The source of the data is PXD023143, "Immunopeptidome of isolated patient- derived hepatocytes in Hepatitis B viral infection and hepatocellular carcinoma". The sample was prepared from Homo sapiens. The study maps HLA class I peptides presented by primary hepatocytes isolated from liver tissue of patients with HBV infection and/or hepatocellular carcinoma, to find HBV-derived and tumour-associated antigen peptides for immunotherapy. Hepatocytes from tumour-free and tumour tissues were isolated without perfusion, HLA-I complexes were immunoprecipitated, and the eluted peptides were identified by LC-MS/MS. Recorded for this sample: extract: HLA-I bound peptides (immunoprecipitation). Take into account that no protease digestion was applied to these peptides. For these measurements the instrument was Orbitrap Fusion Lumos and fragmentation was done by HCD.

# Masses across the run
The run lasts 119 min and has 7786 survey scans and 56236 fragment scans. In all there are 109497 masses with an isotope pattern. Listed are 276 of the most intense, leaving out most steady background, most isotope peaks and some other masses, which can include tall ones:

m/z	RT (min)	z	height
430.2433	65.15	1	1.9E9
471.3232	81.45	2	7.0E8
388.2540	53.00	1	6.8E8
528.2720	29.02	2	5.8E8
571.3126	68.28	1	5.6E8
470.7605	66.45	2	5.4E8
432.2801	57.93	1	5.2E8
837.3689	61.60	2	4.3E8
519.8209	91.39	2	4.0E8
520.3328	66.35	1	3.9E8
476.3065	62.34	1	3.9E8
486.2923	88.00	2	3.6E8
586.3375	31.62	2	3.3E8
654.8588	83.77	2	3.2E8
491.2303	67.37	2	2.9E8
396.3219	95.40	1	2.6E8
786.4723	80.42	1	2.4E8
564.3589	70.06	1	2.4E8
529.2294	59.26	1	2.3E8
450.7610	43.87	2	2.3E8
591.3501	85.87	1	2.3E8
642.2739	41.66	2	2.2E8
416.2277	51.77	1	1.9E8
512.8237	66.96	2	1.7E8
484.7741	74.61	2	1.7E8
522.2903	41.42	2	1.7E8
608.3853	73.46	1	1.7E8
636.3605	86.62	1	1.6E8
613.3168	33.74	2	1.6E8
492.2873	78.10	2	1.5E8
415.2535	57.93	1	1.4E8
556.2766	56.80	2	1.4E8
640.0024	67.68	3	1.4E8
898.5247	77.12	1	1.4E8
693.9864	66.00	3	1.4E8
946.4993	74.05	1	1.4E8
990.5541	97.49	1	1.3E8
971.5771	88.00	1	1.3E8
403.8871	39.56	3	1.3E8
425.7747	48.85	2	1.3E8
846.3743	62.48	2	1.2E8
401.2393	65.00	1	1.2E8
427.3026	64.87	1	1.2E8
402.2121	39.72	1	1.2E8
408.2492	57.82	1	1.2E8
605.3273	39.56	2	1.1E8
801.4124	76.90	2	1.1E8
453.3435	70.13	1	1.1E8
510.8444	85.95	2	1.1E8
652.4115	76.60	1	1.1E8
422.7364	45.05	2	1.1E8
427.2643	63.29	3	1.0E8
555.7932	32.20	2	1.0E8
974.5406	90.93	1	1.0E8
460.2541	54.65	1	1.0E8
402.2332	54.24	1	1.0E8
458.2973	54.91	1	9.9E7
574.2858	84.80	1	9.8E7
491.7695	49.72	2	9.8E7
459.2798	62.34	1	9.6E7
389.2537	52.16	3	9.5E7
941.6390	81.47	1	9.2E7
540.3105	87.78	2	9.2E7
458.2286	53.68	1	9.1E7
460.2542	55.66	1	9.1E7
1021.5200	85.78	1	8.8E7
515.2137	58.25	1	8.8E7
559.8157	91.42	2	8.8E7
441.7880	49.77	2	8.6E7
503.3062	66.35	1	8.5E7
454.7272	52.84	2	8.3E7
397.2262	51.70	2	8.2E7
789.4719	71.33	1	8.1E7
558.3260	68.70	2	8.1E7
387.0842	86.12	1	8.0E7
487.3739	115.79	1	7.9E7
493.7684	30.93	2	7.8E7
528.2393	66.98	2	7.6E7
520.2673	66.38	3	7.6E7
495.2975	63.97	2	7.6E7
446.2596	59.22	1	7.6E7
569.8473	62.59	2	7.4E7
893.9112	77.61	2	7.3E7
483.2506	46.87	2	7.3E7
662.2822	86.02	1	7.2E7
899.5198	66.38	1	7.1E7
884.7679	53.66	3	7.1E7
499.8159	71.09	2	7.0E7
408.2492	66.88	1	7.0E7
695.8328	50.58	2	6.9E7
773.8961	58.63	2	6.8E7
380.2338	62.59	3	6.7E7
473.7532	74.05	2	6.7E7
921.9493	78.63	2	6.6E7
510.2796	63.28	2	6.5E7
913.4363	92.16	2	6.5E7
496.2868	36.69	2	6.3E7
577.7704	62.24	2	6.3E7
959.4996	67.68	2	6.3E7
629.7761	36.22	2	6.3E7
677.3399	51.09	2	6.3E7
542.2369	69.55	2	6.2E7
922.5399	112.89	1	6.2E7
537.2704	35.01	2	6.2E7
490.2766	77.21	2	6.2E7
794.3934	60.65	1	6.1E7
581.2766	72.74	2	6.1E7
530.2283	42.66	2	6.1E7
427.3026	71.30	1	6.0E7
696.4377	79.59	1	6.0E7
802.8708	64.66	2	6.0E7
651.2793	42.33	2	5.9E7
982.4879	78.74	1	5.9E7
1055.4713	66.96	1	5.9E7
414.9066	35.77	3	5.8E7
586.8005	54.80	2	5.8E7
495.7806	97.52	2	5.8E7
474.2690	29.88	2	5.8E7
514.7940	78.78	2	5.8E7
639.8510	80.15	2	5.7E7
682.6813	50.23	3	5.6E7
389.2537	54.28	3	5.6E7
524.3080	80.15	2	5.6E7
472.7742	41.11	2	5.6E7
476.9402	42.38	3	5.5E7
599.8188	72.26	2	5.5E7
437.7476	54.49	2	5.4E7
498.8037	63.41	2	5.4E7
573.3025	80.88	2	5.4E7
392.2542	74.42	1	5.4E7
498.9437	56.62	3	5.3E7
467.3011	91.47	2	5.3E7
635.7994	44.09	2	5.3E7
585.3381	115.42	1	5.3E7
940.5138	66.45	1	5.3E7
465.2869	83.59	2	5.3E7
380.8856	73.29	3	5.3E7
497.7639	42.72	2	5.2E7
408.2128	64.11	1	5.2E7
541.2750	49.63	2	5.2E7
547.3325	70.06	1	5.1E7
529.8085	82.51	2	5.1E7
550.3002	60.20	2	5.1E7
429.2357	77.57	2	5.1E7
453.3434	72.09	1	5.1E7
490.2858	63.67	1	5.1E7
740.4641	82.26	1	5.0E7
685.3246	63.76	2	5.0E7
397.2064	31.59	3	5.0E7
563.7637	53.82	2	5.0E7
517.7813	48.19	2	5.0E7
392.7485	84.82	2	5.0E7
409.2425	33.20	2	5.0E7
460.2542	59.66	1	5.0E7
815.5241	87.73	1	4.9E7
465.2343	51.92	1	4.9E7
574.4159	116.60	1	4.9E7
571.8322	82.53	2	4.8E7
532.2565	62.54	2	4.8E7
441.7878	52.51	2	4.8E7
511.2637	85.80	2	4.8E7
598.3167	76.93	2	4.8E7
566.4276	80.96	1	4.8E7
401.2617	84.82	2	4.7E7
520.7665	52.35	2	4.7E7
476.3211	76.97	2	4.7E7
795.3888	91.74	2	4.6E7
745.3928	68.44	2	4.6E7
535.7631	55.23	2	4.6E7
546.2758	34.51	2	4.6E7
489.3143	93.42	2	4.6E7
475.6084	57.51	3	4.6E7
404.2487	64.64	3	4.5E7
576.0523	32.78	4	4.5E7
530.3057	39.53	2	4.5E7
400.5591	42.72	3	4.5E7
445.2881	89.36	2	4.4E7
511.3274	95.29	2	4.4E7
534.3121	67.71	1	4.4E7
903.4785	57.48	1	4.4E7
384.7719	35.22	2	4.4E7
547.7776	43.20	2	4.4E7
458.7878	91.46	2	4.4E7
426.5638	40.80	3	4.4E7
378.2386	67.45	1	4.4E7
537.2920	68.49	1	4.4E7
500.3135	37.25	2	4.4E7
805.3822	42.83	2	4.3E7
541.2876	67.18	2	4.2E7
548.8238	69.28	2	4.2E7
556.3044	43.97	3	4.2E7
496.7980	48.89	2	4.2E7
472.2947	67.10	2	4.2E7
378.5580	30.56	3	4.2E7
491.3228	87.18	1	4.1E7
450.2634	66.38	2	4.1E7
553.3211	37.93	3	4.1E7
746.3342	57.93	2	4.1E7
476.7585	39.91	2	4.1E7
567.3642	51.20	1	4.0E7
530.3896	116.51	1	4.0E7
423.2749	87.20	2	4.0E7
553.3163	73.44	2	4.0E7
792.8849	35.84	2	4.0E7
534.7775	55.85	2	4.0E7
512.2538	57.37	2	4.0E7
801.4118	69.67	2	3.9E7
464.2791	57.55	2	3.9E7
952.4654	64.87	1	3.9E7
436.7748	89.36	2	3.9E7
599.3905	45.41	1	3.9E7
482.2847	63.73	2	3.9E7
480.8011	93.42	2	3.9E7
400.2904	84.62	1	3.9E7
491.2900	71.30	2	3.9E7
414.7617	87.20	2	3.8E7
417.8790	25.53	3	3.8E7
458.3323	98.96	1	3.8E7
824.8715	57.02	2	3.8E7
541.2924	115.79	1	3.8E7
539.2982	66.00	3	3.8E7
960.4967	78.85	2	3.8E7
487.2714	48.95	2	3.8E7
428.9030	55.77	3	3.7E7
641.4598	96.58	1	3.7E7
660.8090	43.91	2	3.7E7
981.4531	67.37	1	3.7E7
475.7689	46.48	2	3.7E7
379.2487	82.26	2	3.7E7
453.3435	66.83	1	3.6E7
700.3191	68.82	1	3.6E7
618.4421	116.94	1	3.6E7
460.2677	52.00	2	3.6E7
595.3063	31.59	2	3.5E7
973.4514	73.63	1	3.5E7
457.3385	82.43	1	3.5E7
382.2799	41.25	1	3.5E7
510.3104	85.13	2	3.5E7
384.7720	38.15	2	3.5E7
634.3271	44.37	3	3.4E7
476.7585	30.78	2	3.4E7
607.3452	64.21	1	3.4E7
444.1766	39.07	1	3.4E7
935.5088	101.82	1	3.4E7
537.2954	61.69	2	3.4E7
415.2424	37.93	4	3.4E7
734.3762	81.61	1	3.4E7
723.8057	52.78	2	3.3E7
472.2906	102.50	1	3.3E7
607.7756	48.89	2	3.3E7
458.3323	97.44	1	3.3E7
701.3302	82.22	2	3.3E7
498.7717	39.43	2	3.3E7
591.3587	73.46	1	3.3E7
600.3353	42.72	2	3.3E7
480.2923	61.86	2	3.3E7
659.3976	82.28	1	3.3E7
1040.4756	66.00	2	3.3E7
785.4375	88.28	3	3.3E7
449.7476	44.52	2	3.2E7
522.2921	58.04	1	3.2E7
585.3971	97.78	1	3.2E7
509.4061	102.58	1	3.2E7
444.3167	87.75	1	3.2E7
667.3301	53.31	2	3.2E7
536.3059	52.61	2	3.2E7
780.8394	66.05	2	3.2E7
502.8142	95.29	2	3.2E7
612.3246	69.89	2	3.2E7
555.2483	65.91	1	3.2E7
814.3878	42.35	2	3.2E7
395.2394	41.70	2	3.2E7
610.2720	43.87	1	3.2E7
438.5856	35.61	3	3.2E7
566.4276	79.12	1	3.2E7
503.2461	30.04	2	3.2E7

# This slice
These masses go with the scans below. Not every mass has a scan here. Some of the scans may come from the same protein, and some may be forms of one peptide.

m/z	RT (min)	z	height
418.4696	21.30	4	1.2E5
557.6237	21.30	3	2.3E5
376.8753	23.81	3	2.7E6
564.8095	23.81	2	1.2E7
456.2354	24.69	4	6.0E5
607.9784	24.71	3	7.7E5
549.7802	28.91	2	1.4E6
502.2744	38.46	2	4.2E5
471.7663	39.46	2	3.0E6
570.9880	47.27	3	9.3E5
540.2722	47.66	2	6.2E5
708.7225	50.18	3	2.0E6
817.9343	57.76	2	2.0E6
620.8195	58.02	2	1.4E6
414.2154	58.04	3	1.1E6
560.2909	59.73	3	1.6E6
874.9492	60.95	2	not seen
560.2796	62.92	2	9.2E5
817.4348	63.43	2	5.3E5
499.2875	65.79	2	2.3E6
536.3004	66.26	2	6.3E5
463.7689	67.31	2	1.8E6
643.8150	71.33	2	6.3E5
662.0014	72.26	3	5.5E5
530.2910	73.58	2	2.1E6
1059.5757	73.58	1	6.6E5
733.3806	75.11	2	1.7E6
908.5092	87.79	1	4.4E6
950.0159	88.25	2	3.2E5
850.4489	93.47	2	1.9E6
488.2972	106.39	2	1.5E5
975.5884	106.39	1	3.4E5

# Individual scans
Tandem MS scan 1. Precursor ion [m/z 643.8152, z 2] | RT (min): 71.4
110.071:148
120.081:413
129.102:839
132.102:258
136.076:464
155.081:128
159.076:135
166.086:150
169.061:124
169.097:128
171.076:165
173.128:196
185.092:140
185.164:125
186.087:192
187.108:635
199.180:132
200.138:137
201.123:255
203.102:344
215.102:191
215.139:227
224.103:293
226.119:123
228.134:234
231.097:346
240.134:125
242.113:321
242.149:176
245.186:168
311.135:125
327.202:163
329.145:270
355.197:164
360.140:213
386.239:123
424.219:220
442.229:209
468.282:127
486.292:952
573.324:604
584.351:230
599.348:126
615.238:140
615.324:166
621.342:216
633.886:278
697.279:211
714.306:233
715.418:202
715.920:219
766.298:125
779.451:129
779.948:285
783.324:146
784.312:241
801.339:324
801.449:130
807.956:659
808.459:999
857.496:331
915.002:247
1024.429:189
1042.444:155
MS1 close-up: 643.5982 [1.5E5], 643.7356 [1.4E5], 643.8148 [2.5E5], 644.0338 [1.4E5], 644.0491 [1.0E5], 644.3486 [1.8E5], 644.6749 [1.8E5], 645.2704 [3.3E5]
Best candidate: ANEDGQVSPGSLL
Confidence: 0.99
Protein: Electrogenic aspartate/glutamate antiporter SLC25A13, mitochondrial (SLC25A13, Q9UJS0)
Matched peaks:
y1+ 132.10
b2-NH3+ 169.06
b2+ 186.09
internal-SPG-H2O 224.10
internal-SPG 242.11
y2+ 245.19
internal-SPGS 329.15
internal-PGSL 355.20
y5-H2O+ 468.28
y5+ 486.29
y6+ 573.32
b6+ 615.24
b7-NH3+ 697.28
b7+ 714.31
b8-H2O+ 783.32
b8-NH3+ 784.31
b8+ 801.34
b11-H2O+ 1024.43
b11+ 1042.44

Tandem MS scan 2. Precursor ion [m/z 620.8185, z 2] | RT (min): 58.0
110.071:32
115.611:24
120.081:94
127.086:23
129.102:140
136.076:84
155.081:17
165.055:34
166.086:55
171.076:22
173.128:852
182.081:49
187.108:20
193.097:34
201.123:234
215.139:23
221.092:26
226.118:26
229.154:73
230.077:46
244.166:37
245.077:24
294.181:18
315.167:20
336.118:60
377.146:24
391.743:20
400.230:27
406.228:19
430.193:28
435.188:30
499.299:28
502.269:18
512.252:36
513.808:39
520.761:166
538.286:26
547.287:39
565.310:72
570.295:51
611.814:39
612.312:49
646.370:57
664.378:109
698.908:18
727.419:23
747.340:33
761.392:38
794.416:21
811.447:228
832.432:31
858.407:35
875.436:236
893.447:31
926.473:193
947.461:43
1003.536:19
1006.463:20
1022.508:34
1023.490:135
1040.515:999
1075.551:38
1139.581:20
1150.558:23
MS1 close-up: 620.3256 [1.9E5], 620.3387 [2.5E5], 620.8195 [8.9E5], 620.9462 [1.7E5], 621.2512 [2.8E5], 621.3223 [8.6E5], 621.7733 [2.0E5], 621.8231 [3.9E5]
Best candidate: TVNDFVRDKF
Confidence: 0.99
Protein: Electrogenic aspartate/glutamate antiporter SLC25A13, mitochondrial (SLC25A13, Q9UJS0) (or a close relative)
Matched peaks:
immonium F 120.08
y1+ 166.09
a2+ 173.13
b2+ 201.12
internal-ND 230.08
y2+ 294.18
b3+ 315.17
internal-NDF 377.15
internal-RDK 400.23
y6++ 406.23
b4+ 430.19
internal-VRDK 499.30
y8-NH3++ 512.25
y8++ 520.76
b9++ 538.29
y4+ 565.31
y9++ 570.30
precursor-H2O++ 611.81
precursor-NH3++ 612.31
y5-H2O+ 646.37
y5+ 664.38
y6-NH3+ 794.42
y6+ 811.45
b7+ 832.43
y7+ 926.47
b8+ 947.46
y8-H2O+ 1022.51
y8-NH3+ 1023.49
y8+ 1040.52
b9+ 1075.55
y9+ 1139.58

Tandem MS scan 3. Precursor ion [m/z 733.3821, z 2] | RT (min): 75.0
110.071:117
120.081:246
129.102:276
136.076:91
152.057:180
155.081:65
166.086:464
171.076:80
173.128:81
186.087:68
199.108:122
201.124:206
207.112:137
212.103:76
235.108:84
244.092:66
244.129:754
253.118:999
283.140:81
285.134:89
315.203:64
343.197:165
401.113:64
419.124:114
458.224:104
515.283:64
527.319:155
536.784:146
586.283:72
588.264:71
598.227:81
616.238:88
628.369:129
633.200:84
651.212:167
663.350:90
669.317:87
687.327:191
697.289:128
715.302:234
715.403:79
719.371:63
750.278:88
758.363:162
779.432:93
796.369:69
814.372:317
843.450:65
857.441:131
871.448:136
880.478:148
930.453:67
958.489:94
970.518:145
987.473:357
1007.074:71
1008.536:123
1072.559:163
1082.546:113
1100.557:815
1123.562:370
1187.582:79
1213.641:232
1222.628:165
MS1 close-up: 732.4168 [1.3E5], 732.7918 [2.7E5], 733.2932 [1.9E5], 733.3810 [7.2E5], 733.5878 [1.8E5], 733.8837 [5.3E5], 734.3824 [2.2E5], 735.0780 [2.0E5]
Best candidate: SGVVDQTKDGLISF
Confidence: 0.99
Protein: Electrogenic aspartate/glutamate antiporter SLC25A13, mitochondrial (SLC25A13, Q9UJS0)
Matched peaks:
immonium F 120.08
y1+ 166.09
internal-IS-CO 173.13
internal-IS 201.12
y2-H2O+ 235.11
internal-DQ 244.09
b3+ 244.13
y2+ 253.12
a4+ 315.20
b4+ 343.20
b5+ 458.22
b6+ 586.28
b7-H2O+ 669.32
b7+ 687.33
y7+ 779.43
y8+ 880.48
b9+ 930.45
b10+ 987.47
y9+ 1008.54
a11+ 1072.56
b11-H2O+ 1082.55
b11+ 1100.56
y10+ 1123.56
b12+ 1213.64
y11+ 1222.63

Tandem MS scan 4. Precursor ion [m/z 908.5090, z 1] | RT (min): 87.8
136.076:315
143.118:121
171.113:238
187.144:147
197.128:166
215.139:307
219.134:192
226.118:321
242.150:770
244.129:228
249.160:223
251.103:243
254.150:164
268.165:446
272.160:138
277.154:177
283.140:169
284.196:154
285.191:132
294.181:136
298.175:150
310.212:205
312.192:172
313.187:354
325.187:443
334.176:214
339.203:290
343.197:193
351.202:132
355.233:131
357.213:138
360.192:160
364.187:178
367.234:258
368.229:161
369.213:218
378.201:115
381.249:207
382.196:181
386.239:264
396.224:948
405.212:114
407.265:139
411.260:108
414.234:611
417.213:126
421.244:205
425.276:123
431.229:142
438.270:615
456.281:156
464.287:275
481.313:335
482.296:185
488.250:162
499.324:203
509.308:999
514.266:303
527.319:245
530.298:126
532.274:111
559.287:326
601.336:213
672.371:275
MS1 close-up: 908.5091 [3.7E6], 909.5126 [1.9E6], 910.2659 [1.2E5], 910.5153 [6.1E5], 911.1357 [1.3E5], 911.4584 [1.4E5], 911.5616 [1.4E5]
Best candidate: GLAATLYSL
Confidence: 0.95
Competing matches: LQTIAYSI (0.05)
The fragments do not clearly separate these candidates.
Protein: Hydroxymethylglutaryl-CoA synthase, cytoplasmic (HMGCS1, Q01581)
Matched peaks for the leading candidate:
immonium Y 136.08
a2+ 143.12
b2+ 171.11
y2+ 219.13
internal-AAT-H2O 226.12
b3+ 242.15
internal-AAT 244.13
a4+ 285.19
b4+ 313.19
internal-LAAT 357.21
internal-TLY-H2O 360.19
y3-H2O+ 364.19
internal-TLY 378.20
y3+ 382.20
a5+ 386.24
b5-H2O+ 396.22
b5+ 414.23
a6+ 499.32
b6-H2O+ 509.31
b6+ 527.32
b7-H2O+ 672.37

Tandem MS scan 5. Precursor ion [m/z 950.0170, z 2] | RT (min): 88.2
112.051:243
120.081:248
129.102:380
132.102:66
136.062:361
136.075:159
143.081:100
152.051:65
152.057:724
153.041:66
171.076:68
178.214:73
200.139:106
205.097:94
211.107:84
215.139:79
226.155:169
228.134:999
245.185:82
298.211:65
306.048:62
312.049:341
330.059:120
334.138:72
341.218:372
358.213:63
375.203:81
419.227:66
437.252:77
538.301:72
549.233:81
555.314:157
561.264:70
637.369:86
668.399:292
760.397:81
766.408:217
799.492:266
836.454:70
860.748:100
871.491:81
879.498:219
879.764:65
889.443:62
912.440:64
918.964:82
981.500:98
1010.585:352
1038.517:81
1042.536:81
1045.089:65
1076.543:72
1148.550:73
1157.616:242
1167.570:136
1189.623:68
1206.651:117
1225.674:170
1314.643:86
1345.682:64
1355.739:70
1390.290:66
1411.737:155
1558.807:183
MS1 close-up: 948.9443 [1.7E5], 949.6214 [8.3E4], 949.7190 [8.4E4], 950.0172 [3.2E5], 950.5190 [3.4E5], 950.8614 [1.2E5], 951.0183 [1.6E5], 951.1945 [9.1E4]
Best candidate: LNIFGESQPNPKTVELL
Confidence: 0.99
Protein: Electrogenic aspartate/glutamate antiporter SLC25A13, mitochondrial (SLC25A13, Q9UJS0)
Matched peaks:
immonium F 120.08
y1+ 132.10
a2+ 200.14
b2-NH3+ 211.11
b2+ 228.13
y2+ 245.19
internal-FGE 334.14
b3+ 341.22
internal-NIF 375.20
internal-PNPK 437.25
internal-PNPKT 538.30
internal-PKTVE 555.31
internal-PNPKTV 637.37
internal-PKTVEL 668.40
y7+ 799.49
y15++ 836.45
b8+ 889.44
y9+ 1010.59
y11+ 1225.67
y13+ 1411.74
y14+ 1558.81

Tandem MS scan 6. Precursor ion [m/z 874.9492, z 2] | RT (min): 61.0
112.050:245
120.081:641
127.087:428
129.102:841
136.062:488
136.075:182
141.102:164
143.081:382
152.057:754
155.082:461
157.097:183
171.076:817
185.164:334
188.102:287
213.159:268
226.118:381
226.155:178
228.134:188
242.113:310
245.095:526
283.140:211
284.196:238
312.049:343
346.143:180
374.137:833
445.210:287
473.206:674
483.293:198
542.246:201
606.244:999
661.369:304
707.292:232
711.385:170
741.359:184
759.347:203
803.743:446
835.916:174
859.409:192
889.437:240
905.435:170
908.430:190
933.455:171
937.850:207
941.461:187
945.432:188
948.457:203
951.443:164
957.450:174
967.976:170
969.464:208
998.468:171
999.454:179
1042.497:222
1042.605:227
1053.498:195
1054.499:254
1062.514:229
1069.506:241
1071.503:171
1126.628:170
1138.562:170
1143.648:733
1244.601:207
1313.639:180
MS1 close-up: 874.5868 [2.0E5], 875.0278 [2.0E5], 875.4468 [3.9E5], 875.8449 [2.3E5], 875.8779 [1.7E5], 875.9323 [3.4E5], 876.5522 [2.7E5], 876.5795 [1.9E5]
Best candidate: VLAAQKFGQVTPM[Oxidation]EVD
Confidence: 0.90
Protein: Electrogenic aspartate/glutamate antiporter SLC25A13, mitochondrial (SLC25A13, Q9UJS0)
Matched peaks:
immonium F 120.08
a2+ 185.16
b2+ 213.16
b3+ 284.20
internal-TPM[Oxidation] 346.14
internal-PM[Oxidation]E 374.14
internal-VTPM[Oxidation] 445.21
internal-PM[Oxidation]EV 473.21
b5+ 483.29
y5-CH4SO+ 542.25
y5+ 606.24
y6+ 707.29
b10+ 1042.61
b11-NH3+ 1126.63
b11+ 1143.65

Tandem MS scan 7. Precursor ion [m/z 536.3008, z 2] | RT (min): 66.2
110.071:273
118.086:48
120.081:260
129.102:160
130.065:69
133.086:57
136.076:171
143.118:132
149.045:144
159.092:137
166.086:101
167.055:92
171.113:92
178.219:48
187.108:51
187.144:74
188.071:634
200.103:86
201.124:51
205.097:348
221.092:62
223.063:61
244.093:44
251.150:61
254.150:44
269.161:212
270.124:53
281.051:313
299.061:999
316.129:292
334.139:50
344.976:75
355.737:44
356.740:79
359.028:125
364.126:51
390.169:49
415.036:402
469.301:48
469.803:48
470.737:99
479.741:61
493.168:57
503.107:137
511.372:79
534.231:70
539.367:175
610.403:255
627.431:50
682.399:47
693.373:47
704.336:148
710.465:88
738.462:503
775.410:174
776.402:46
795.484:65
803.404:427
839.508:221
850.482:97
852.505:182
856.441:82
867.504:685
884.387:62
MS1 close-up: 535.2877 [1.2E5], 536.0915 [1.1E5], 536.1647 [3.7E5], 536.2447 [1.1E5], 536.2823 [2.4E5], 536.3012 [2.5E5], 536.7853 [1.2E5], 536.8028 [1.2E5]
Best candidate: AVRLVAQEW
Confidence: 0.99
Protein: KN motif and ankyrin repeat domain-containing protein 3 (KANK3, Q6NY19)
Matched peaks:
a2+ 143.12
immonium W 159.09
b2+ 171.11
y1+ 205.10
y2-H2O+ 316.13
y2+ 334.14
a5+ 511.37
b5+ 539.37
b6+ 610.40
a7+ 710.47
b7+ 738.46
a8+ 839.51
b8-NH3+ 850.48
b8+ 867.50

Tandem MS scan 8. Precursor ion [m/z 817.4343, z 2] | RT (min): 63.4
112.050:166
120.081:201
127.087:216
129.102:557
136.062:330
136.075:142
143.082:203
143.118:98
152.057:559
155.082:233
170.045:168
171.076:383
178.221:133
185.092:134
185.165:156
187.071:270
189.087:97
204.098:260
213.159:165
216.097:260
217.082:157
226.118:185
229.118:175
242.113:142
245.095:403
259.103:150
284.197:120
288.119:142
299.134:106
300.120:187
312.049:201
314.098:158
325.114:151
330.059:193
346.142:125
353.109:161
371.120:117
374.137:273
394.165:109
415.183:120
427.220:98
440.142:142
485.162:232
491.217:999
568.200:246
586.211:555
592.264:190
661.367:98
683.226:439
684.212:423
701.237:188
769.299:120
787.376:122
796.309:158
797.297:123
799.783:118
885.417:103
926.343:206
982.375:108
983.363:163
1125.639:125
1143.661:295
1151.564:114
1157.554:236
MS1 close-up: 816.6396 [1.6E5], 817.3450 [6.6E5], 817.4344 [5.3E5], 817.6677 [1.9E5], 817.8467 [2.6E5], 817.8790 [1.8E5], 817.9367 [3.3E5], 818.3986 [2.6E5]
Against scan 6, this peptide measures about 115.03 Da lighter. Recurring here: scan 6's b2+, b3+ and b11+. Moved by the same mass: that scan's y5+ to 491.22 (y4+ here), y6+ to 592.26 (y5+ here).
Best candidate: VLAAQKFGQVTPM[Oxidation]EV
Confidence: 0.90
Protein: Electrogenic aspartate/glutamate antiporter SLC25A13, mitochondrial (SLC25A13, Q9UJS0)
Matched peaks:
immonium F 120.08
a2+ 185.17
b2+ 213.16
y2-H2O+ 229.12
b3+ 284.20
y3+ 394.17
y4-CH4SO+ 427.22
y4+ 491.22
y5+ 592.26
b11-H2O+ 1125.64
b11+ 1143.66
y10+ 1151.56

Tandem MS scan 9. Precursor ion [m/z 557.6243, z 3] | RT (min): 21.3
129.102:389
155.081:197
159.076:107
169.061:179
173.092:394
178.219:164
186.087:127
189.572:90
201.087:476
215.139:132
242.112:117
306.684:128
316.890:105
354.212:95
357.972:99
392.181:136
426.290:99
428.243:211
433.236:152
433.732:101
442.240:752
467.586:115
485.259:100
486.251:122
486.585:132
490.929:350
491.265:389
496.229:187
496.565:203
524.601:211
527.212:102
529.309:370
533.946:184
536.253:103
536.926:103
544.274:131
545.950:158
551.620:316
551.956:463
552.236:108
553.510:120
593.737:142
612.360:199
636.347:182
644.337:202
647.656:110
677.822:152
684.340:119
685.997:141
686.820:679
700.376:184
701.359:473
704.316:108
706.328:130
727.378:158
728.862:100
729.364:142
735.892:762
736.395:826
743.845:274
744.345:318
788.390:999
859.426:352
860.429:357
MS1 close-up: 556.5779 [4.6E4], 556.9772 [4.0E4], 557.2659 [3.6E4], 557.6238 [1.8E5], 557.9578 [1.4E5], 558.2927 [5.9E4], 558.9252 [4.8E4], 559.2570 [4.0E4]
Best candidate: AEAQRQKASGDSARPV
Confidence: 0.99
Protein: Electrogenic aspartate/glutamate antiporter SLC25A13, mitochondrial (SLC25A13, Q9UJS0)
Matched peaks:
internal-AS 159.08
a2+ 173.09
b2+ 201.09
y2+ 215.14
y3-NH3+ 354.21
b8-H2O++ 433.24
b8-NH3++ 433.73
b8++ 442.24
y10-H2O++ 485.26
y14+++ 490.93
y14+++ 13C 491.27
y5+ 529.31
y15+++ 533.95
precursor-H2O+++ 551.62
precursor-H2O+++ 13C 551.96
y12++ 636.35
y6+ 644.34
b6+ 684.34
y13++ 700.38
y7+ 701.36
y14-NH3++ 727.38
b14++ 728.86
b14++ 13C 729.36
y14++ 735.89
y14++ 13C 736.40
y8+ 788.39
y9+ 859.43
y9+ 13C 860.43

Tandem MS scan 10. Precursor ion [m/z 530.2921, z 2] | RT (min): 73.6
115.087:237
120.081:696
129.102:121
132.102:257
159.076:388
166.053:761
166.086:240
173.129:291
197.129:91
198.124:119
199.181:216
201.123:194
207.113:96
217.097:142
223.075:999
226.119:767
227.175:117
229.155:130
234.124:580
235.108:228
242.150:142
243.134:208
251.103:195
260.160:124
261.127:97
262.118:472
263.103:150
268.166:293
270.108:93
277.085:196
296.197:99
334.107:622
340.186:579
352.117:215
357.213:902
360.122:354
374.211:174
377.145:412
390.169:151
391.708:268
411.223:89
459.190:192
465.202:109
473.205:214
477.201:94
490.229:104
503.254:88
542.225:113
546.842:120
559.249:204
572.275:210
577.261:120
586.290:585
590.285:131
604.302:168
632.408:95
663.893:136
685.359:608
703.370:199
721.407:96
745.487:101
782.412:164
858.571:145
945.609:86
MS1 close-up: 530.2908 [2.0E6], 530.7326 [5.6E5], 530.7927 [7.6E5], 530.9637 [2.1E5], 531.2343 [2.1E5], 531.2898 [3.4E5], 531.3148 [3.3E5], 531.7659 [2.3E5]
Best candidate: IIM[Oxidation]ETVPQL
Confidence: 0.99
Protein: Dedicator of cytokinesis protein 7 (DOCK7, Q96N67)
Matched peaks:
y1+ 132.10
a2+ 199.18
b2+ 227.18
y2-H2O+ 242.15
y2-NH3+ 243.13
y2+ 260.16
y3-NH3+ 340.19
y3+ 357.21
b3+ 374.21
internal-IM[Oxidation]E 390.17
internal-M[Oxidation]ETV 477.20
b4+ 503.25
b5-H2O+ 586.29
b5+ 604.30
b6-H2O+ 685.36
b6+ 703.37
b7-H2O+ 782.41

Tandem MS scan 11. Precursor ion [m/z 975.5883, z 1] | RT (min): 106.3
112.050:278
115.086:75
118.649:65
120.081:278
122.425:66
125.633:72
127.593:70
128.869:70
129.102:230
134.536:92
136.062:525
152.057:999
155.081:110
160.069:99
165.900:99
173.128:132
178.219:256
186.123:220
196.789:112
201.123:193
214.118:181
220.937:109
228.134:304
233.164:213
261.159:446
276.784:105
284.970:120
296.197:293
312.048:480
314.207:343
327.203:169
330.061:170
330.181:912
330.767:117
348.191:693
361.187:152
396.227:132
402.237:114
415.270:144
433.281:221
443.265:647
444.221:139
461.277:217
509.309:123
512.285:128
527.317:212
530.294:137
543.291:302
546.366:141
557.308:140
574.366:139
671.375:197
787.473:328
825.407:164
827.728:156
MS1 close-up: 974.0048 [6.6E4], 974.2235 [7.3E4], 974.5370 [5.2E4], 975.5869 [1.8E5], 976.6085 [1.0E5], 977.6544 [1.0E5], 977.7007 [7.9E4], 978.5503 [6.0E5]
Best candidate: FLSLINVGL
Confidence: 0.98
Protein: Acidic leucine-rich nuclear phosphoprotein 32 family member B (ANP32B, Q92688)
Matched peaks:
immonium F 120.08
a2+ 233.16
b2+ 261.16
internal-LSL-H2O 296.20
internal-LSL 314.21
internal-INV 327.20
b3+ 348.19
y4+ 402.24
a4+ 433.28
b4-H2O+ 443.27
b4+ 461.28
a5+ 546.37
b5+ 574.37
b6-NH3+ 671.38
b7+ 787.47

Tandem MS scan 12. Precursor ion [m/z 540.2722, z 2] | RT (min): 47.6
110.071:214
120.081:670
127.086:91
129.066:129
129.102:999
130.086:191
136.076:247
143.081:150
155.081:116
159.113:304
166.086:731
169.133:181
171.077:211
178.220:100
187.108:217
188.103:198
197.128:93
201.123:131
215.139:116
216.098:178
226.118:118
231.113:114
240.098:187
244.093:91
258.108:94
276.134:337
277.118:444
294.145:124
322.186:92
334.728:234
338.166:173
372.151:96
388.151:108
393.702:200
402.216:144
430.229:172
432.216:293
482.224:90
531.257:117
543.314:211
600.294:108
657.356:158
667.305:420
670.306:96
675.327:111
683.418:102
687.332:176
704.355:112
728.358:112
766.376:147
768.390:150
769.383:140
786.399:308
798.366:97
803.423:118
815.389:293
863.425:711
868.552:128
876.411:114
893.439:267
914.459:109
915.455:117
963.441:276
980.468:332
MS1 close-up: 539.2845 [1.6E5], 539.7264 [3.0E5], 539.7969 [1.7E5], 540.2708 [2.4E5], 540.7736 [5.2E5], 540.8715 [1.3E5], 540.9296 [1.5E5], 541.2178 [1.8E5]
Best candidate: VSKDLNEQF
Confidence: 0.99
Protein: Cullin-1 (CUL1, Q13616)
Matched peaks:
immonium F 120.08
a2+ 159.11
y1+ 166.09
b2+ 187.11
y2-H2O+ 276.13
y2-NH3+ 277.12
y2+ 294.15
internal-NEQ 372.15
b7++ 393.70
b4+ 430.23
y8-NH3++ 482.22
b5+ 543.31
b6+ 657.36
b7-H2O+ 768.39
b7+ 786.40
y7-NH3+ 876.41
y7+ 893.44
b8+ 914.46
b8+ 13C 915.46
y8-NH3+ 963.44
y8+ 980.47

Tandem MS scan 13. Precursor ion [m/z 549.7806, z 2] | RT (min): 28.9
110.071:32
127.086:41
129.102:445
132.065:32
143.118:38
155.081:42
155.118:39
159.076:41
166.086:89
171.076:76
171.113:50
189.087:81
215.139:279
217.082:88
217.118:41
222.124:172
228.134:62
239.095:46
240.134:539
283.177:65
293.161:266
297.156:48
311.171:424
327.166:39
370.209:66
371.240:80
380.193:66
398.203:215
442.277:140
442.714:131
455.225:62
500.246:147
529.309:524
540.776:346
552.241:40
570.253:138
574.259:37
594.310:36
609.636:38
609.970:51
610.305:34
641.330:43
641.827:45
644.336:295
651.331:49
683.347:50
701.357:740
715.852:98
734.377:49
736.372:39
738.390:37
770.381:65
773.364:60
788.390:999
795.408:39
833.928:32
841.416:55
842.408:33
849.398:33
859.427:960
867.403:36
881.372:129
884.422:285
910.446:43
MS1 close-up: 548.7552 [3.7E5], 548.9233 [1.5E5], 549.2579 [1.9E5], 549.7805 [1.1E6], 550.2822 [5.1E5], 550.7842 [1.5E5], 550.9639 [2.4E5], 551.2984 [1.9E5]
Relative to scan 9, the neutral mass is about 572.30 Da lighter. Shared peaks include scan 9's y2+, y5+, y6+, y7+, y8+ and y9+. Moved by the same mass, divided by the ion's charge: that scan's b14++ to 442.71 (b9++ here).
Best candidate: [Gln->pyro-Glu]-QKASGDSARPV
Confidence: 0.99
Protein: Electrogenic aspartate/glutamate antiporter SLC25A13, mitochondrial (SLC25A13, Q9UJS0)
Matched peaks:
internal-AS 159.08
y2+ 215.14
b2-H2O+ 222.12
b2+ 240.13
a3+ 283.18
b3-H2O+ 293.16
b3+ 311.17
a4+ 370.21
y3+ 371.24
b4-H2O+ 380.19
b4+ 398.20
y4+ 442.28
b9++ 442.71
b5+ 455.23
y5+ 529.31
precursor-H2O++ 540.78
b6-H2O+ 552.24
b6+ 570.25
y6+ 644.34
y7-H2O+ 683.35
y7+ 701.36
y8-H2O+ 770.38
y8+ 788.39
y9-H2O+ 841.42
y9-NH3+ 842.41
y9+ 859.43
b9-NH3+ 867.40
b9+ 884.42

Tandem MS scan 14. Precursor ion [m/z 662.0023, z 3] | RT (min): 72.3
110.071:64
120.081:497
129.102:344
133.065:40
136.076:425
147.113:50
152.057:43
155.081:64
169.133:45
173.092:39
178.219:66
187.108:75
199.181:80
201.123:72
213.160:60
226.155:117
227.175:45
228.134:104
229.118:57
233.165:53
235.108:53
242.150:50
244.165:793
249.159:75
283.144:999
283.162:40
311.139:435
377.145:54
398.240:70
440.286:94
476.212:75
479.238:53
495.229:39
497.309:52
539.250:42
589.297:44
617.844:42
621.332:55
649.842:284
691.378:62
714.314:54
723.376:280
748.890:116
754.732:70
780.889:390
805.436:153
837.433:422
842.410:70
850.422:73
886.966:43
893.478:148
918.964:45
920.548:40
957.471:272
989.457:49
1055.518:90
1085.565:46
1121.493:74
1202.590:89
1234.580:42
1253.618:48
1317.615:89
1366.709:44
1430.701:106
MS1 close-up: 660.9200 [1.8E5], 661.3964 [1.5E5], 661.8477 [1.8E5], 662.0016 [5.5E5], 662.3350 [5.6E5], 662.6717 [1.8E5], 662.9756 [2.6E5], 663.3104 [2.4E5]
Best candidate: FYIDFGGVKPM[Oxidation]GSEPVPK
Confidence: 0.99
Protein: Electrogenic aspartate/glutamate antiporter SLC25A13, mitochondrial (SLC25A13, Q9UJS0)
Matched peaks:
immonium F 120.08
y1-H2O+ 129.10
immonium Y 136.08
y1+ 147.11
internal-ID-CO 201.12
y2-H2O+ 226.16
internal-ID 229.12
y2+ 244.17
a2+ 283.14
b2+ 311.14
internal-DFGG 377.15
y4+ 440.29
y9++ 479.24
b4+ 539.25
y13-CH4SO++ 617.84
y12++ 621.33
y13++ 649.84
y14-CH4SO++ 691.38
y14++ 723.38
y15-CH4SO++ 748.89
y15++ 780.89
y16-CH4SO++ 805.44
y16++ 837.43
y8-H2O+ 842.41
y17-CH4SO++ 886.97
y9-CH4SO+ 893.48
y17++ 918.96
y9+ 957.47
y10+ 1085.57

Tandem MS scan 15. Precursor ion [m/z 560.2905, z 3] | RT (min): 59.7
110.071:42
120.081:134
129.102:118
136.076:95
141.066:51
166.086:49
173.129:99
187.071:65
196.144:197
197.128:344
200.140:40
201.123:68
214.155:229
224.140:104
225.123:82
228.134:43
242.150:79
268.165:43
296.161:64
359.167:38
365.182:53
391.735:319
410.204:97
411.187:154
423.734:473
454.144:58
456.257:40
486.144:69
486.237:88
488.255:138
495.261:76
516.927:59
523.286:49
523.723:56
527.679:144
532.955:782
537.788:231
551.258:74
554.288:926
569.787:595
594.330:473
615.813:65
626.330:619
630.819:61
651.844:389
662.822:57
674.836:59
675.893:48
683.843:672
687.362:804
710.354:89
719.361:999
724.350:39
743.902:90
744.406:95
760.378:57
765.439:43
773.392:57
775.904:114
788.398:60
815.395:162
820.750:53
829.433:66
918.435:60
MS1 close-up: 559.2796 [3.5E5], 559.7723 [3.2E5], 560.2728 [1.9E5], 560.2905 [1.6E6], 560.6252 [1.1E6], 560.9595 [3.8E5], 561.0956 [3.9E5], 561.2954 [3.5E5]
Best candidate: QLADLYEPRGRM[Oxidation]TL
Confidence: 0.99
Protein: Electrogenic aspartate/glutamate antiporter SLC25A13, mitochondrial (SLC25A13, Q9UJS0)
Matched peaks:
immonium Y 136.08
internal-AD 187.07
a2+ 214.16
b2-H2O+ 224.14
b2-NH3+ 225.12
b2+ 242.15
b3-NH3+ 296.16
y7-CH4SO++ 391.74
b4-H2O+ 410.20
b4-NH3+ 411.19
y7++ 423.73
y8-CH4SO++ 456.26
y8++ 488.26
b5-H2O+ 523.29
y9-CH4SO++ 537.79
precursor-H2O+++ 554.29
y9++ 569.79
y10-CH4SO++ 594.33
y10++ 626.33
y11-CH4SO++ 651.84
y11-H2O++ 674.84
y11++ 683.84
y12-CH4SO++ 687.36
y12-H2O++ 710.35
y12++ 719.36
y13-CH4SO++ 743.90
y13-CH4SO++ 13C 744.41
y13++ 775.90
b7-H2O+ 815.40
y7-NH3+ 829.43

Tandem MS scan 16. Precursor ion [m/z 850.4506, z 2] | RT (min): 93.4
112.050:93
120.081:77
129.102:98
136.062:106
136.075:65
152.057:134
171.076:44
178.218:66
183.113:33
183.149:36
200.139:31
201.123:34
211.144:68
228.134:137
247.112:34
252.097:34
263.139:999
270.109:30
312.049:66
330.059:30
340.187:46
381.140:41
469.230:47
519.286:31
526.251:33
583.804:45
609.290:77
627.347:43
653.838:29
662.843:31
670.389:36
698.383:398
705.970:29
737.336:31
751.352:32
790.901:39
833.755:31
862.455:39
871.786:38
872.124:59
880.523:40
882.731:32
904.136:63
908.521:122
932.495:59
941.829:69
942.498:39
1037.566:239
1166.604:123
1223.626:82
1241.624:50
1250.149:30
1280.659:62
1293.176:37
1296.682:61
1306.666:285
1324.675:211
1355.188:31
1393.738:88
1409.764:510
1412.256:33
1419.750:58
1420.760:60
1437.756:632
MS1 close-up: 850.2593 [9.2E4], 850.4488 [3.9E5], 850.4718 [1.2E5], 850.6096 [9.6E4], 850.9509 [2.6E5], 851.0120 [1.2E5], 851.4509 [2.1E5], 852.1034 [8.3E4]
Best candidate: DIERIAPLEEGTLPF
Confidence: 0.99
Protein: Electrogenic aspartate/glutamate antiporter SLC25A13, mitochondrial (SLC25A13, Q9UJS0)
Matched peaks:
immonium F 120.08
internal-PL-CO 183.15
a2+ 201.12
internal-PL 211.14
y2+ 263.14
internal-PLE 340.19
internal-PLEE 469.23
b9++ 519.29
internal-PLEEG 526.25
b10++ 583.80
b5+ 627.35
b12-H2O++ 653.84
b12++ 662.84
a6+ 670.39
b6+ 698.38
a8+ 880.52
b8+ 908.52
b9+ 1037.57
b10+ 1166.60
b11+ 1223.63
a12+ 1296.68
b12-H2O+ 1306.67
b12+ 1324.68
a13+ 1409.76
b13-H2O+ 1419.75
b13-H2O+ 13C 1420.76
b13+ 1437.76

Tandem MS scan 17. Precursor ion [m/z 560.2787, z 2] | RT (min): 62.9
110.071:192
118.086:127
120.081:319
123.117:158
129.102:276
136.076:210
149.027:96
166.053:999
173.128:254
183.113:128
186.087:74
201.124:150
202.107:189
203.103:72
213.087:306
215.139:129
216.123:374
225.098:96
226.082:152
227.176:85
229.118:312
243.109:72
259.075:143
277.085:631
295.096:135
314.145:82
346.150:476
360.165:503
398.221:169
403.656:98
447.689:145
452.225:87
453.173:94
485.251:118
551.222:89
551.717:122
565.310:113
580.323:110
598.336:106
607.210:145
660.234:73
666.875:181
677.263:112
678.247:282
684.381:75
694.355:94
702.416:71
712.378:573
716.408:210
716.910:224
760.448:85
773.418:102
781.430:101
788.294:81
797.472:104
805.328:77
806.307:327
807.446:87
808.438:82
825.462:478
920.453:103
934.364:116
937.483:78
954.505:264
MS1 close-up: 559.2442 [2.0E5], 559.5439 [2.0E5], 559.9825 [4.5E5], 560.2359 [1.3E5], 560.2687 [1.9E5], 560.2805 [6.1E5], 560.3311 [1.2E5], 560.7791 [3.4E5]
Best candidate: FLHSLNIEM[Oxidation]
Confidence: 0.98
Protein: Histone lysine demethylase PHF8 (PHF8, Q9UPP1)
Matched peaks:
immonium H 110.07
immonium F 120.08
y1+ 166.05
y2-H2O+ 277.09
y2+ 295.10
b3+ 398.22
internal-HSLN 452.23
b4+ 485.25
b5-H2O+ 580.32
b5+ 598.34
a6+ 684.38
b6+ 712.38
a7+ 797.47
b7-H2O+ 807.45
b7-NH3+ 808.44
b7+ 825.46
b8-NH3+ 937.48
b8+ 954.51

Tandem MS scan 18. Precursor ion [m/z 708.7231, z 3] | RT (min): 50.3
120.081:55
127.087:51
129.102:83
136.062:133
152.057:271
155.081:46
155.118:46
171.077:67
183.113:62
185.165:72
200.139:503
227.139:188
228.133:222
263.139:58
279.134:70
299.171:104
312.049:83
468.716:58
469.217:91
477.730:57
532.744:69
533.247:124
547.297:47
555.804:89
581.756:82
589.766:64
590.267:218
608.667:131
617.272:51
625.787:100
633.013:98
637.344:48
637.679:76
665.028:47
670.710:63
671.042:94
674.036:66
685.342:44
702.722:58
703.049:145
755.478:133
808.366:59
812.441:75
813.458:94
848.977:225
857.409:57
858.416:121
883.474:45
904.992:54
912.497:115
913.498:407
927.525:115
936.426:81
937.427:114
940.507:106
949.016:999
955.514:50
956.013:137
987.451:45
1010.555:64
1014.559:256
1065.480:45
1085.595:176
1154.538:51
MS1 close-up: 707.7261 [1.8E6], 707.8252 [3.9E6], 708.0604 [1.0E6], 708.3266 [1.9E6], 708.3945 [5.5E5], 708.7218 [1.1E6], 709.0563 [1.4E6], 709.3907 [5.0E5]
Best candidate: NLAEAQRQKASGDSARPVLL
Confidence: 0.90
Protein: Electrogenic aspartate/glutamate antiporter SLC25A13, mitochondrial (SLC25A13, Q9UJS0)
Matched peaks:
a2+ 200.14
b2+ 228.13
b3+ 299.17
b10++ 555.80
y18+++ 633.01
y19+++ 670.71
y19+++ 13C 671.04
b13++ 685.34
precursor-H2O+++ 702.72
precursor-NH3+++ 703.05
y7+ 755.48
y15++ 813.46
y16++ 848.98
y17-NH3++ 904.99
y17++ 913.50
y9+ 927.53
y18++ 949.02
y10+ 1014.56
y11+ 1085.60

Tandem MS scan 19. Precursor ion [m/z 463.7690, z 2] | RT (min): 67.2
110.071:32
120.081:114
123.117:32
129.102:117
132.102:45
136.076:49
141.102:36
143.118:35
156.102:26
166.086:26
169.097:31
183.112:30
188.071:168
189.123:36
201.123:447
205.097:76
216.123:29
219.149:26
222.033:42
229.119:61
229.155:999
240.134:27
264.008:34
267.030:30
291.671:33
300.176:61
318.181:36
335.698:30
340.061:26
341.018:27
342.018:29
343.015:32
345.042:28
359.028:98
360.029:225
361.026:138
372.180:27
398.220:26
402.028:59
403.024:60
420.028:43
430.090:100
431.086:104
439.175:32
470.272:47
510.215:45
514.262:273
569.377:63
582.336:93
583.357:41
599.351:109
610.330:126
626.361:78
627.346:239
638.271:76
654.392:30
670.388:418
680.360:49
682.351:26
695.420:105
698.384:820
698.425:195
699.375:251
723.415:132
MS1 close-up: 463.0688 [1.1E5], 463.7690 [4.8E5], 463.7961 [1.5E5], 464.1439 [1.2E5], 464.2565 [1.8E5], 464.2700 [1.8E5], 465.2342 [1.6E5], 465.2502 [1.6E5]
Best candidate: DIERIAPL
Confidence: 0.99
Protein: Electrogenic aspartate/glutamate antiporter SLC25A13, mitochondrial (SLC25A13, Q9UJS0) (or a close relative)
Matched peaks:
y1+ 132.10
internal-AP-CO 141.10
internal-AP 169.10
a2+ 201.12
b2+ 229.12
y2+ 229.16
b7++ 398.22
internal-ERIA 470.27
b4+ 514.26
y5+ 569.38
a5+ 599.35
b5+ 627.35
a6+ 670.39
b6+ 698.38
y6+ 698.43

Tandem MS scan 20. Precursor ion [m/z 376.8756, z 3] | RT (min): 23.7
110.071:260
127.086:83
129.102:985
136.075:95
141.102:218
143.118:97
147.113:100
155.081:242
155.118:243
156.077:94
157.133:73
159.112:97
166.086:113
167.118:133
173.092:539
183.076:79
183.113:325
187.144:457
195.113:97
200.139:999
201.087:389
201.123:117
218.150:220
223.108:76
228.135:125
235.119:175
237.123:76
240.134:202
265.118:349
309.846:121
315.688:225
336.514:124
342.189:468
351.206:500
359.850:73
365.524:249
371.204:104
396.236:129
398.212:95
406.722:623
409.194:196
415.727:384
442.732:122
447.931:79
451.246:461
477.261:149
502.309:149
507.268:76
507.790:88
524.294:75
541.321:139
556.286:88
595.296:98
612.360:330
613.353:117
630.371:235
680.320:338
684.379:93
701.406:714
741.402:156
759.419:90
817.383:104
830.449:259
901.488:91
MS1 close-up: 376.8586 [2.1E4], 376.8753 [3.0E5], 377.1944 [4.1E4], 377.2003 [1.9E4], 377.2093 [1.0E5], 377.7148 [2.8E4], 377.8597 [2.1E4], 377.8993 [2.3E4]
Compared with scan 18, this peptide measures about 995.54 Da lighter. Shared peaks include scan 18's b2+. Shifted by that mass, divided by the ion's charge: scan 18's y15++ to 315.69 (y5++ here), y16++ to 351.21 (y6++ here), y17++ to 415.73 (y7++ here), y18++ to 451.25 (y8++ here).
Best candidate: NLAEAQRQKA
Confidence: 0.99
Protein: Electrogenic aspartate/glutamate antiporter SLC25A13, mitochondrial (SLC25A13, Q9UJS0)
Matched peaks:
a2+ 200.14
y2-NH3+ 201.12
y2+ 218.15
b2+ 228.14
y5++ 315.69
y6++ 351.21
precursor-NH3+++ 371.20
y7-H2O++ 406.72
y7++ 415.73
y8-NH3++ 442.73
y8++ 451.25
y4+ 502.31
y9++ 507.79
internal-QRQK 541.32
y5+ 630.37
y6-NH3+ 684.38
y6+ 701.41
y7+ 830.45
y8+ 901.49

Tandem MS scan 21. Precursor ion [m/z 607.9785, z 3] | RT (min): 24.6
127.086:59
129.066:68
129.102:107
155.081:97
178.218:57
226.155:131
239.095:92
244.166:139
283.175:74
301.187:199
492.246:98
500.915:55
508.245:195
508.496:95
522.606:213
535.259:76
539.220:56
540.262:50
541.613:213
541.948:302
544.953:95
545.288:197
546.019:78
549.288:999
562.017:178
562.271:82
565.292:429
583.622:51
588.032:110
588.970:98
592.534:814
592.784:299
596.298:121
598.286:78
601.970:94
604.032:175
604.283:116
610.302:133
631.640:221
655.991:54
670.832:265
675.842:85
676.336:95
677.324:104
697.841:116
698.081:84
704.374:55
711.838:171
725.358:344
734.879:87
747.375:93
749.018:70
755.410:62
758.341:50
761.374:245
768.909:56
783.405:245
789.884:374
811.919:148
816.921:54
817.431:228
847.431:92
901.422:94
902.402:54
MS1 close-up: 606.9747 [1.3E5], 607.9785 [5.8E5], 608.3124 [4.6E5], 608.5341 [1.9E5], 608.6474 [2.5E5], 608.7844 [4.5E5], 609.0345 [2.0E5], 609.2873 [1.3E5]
Best candidate: GAAGEPGPHGPPGVPGSVGPK
Confidence: 0.90
Protein: Collagen alpha-1(XVII) chain (COL17A1, Q9UMD9)
Matched peaks:
b2+ 129.07
y1-H2O+ 129.10
y2-H2O+ 226.16
y2+ 244.17
y3-H2O+ 283.18
y3+ 301.19
y18+++ 541.61
y18+++ 13C 541.95
y19+++ 565.29
y20+++ 588.97
precursor-H2O+++ 601.97
b17++ 711.84
b18++ 761.37
y17++ 783.41
b19++ 789.88
y18++ 811.92
y19++ 847.43

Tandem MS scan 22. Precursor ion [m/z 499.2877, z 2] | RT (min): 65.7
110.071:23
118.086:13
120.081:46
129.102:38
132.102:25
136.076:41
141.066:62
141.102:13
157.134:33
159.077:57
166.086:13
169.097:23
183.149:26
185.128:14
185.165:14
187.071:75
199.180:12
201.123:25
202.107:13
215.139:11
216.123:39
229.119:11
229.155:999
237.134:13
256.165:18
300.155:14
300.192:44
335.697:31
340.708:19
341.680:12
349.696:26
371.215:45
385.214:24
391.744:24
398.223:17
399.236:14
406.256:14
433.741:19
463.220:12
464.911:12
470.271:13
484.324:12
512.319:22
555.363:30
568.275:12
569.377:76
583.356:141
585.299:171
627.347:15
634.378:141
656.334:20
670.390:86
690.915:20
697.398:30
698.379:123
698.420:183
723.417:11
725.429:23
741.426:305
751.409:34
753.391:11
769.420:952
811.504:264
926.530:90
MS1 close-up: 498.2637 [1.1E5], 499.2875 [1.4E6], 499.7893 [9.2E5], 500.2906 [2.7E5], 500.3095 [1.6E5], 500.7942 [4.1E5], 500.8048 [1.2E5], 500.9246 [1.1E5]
Against scan 19, this peptide measures about 71.04 Da heavier. Recurring here: scan 19's y1+, y2+, y5+ and y6+. Shifted by that mass, divided by the ion's charge: that scan's b2+ to 300.16 (b3+ here), b4+ to 585.30 (b5+ here), b5+ to 698.38 (b6+ here), b6+ to 769.42 (b7+ here), b7++ to 433.74 (b8++ here).
Best candidate: ADIERIAPL
Confidence: 0.99
Protein: Electrogenic aspartate/glutamate antiporter SLC25A13, mitochondrial (SLC25A13, Q9UJS0) (or a close relative)
Matched peaks:
y1+ 132.10
internal-AP-CO 141.10
internal-IA-CO 157.13
a2+ 159.08
internal-AP 169.10
internal-IA 185.13
b2+ 187.07
internal-DI-CO 201.12
internal-DI 229.12
y2+ 229.16
b3+ 300.16
y3+ 300.19
y6-H2O++ 340.71
b6++ 349.70
b7++ 385.21
internal-IER 399.24
y7++ 406.26
b8++ 433.74
internal-ERIA 470.27
internal-IERI 512.32
b5-NH3+ 568.28
y5+ 569.38
b5+ 585.30
a6+ 670.39
b6+ 698.38
y6+ 698.42
a7+ 741.43
b7-H2O+ 751.41
b7+ 769.42
y7+ 811.50
y8+ 926.53

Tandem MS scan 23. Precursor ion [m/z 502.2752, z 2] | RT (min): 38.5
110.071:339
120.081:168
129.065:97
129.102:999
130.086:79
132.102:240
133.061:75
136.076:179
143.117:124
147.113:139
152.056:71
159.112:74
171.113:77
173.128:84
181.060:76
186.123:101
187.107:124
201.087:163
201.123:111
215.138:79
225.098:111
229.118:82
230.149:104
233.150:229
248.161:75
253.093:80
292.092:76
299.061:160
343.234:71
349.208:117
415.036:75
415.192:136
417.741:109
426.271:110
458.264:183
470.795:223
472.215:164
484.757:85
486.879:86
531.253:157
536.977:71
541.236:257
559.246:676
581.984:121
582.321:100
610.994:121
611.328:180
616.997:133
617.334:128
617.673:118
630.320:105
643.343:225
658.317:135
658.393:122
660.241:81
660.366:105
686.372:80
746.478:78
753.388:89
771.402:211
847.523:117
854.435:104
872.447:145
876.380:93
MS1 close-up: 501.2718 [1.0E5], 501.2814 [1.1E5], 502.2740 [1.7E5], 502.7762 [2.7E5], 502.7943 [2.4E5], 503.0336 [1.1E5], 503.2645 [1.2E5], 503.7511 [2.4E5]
Best candidate: KTIDGQQTI
Confidence: 0.99
Protein: F-actin-capping protein subunit alpha-1 (CAPZA1, P52907)
Matched peaks:
y1+ 132.10
y2-H2O+ 215.14
b2+ 230.15
y2+ 233.15
b3+ 343.23
b4+ 458.26
b6+ 643.34
b7-H2O+ 753.39
b7+ 771.40
b8-H2O+ 854.44
b8+ 872.45

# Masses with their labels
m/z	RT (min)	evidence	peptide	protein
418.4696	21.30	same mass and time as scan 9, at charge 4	AEAQRQKASGDSARPV	SLC25A13
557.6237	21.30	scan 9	AEAQRQKASGDSARPV	SLC25A13
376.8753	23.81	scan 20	NLAEAQRQKA	SLC25A13
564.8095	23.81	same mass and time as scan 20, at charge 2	NLAEAQRQKA	SLC25A13
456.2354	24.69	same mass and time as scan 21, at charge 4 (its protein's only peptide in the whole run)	GAAGEPGPHGPPGVPGSVGPK	COL17A1 (rests on one peptide)
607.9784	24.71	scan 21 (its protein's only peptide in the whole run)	GAAGEPGPHGPPGVPGSVGPK	COL17A1 (rests on one peptide)
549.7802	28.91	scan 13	[Gln->pyro-Glu]-QKASGDSARPV	SLC25A13
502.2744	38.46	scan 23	KTIDGQQTI	CAPZA1
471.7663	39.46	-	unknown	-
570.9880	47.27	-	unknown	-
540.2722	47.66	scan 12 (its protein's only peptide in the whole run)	VSKDLNEQF	CUL1 (rests on one peptide)
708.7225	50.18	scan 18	NLAEAQRQKASGDSARPVLL	SLC25A13
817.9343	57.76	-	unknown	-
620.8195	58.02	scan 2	TVNDFVRDKF	SLC25A13 (or a close relative)
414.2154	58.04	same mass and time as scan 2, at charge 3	TVNDFVRDKF	SLC25A13 (or a close relative)
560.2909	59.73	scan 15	QLADLYEPRGRM[Oxidation]TL	SLC25A13
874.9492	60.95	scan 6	VLAAQKFGQVTPM[Oxidation]EVD	SLC25A13
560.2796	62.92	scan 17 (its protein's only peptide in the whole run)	FLHSLNIEM[Oxidation]	PHF8 (rests on one peptide)
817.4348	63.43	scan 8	VLAAQKFGQVTPM[Oxidation]EV	SLC25A13
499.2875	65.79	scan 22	ADIERIAPL	SLC25A13 (or a close relative)
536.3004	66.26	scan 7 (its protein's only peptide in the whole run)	AVRLVAQEW	KANK3 (rests on one peptide)
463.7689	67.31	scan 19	DIERIAPL	SLC25A13 (or a close relative)
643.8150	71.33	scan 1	ANEDGQVSPGSLL	SLC25A13
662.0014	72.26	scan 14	FYIDFGGVKPM[Oxidation]GSEPVPK	SLC25A13
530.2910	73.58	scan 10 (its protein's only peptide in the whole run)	IIM[Oxidation]ETVPQL	DOCK7 (rests on one peptide)
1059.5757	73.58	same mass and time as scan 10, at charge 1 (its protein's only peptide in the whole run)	IIM[Oxidation]ETVPQL	DOCK7 (rests on one peptide)
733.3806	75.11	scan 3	SGVVDQTKDGLISF	SLC25A13
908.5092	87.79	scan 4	GLAATLYSL	HMGCS1
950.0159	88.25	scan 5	LNIFGESQPNPKTVELL	SLC25A13
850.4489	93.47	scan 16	DIERIAPLEEGTLPF	SLC25A13
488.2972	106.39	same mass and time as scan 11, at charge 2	FLSLINVGL	ANP32B
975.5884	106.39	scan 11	FLSLINVGL	ANP32B

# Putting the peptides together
- Scans 1, 2, 3, 5, 6, 8, 9, 13, 14, 15, 16, 18, 19, 20 and 22: 15 peptides of Electrogenic aspartate/glutamate antiporter SLC25A13, mitochondrial (SLC25A13, Q9UJS0). These scans cover residues 45-75, 255-270, 274-323, 410-419, 512-524 and 607-624 of its 675 residues. 3 of the peptides could also come from a close relative.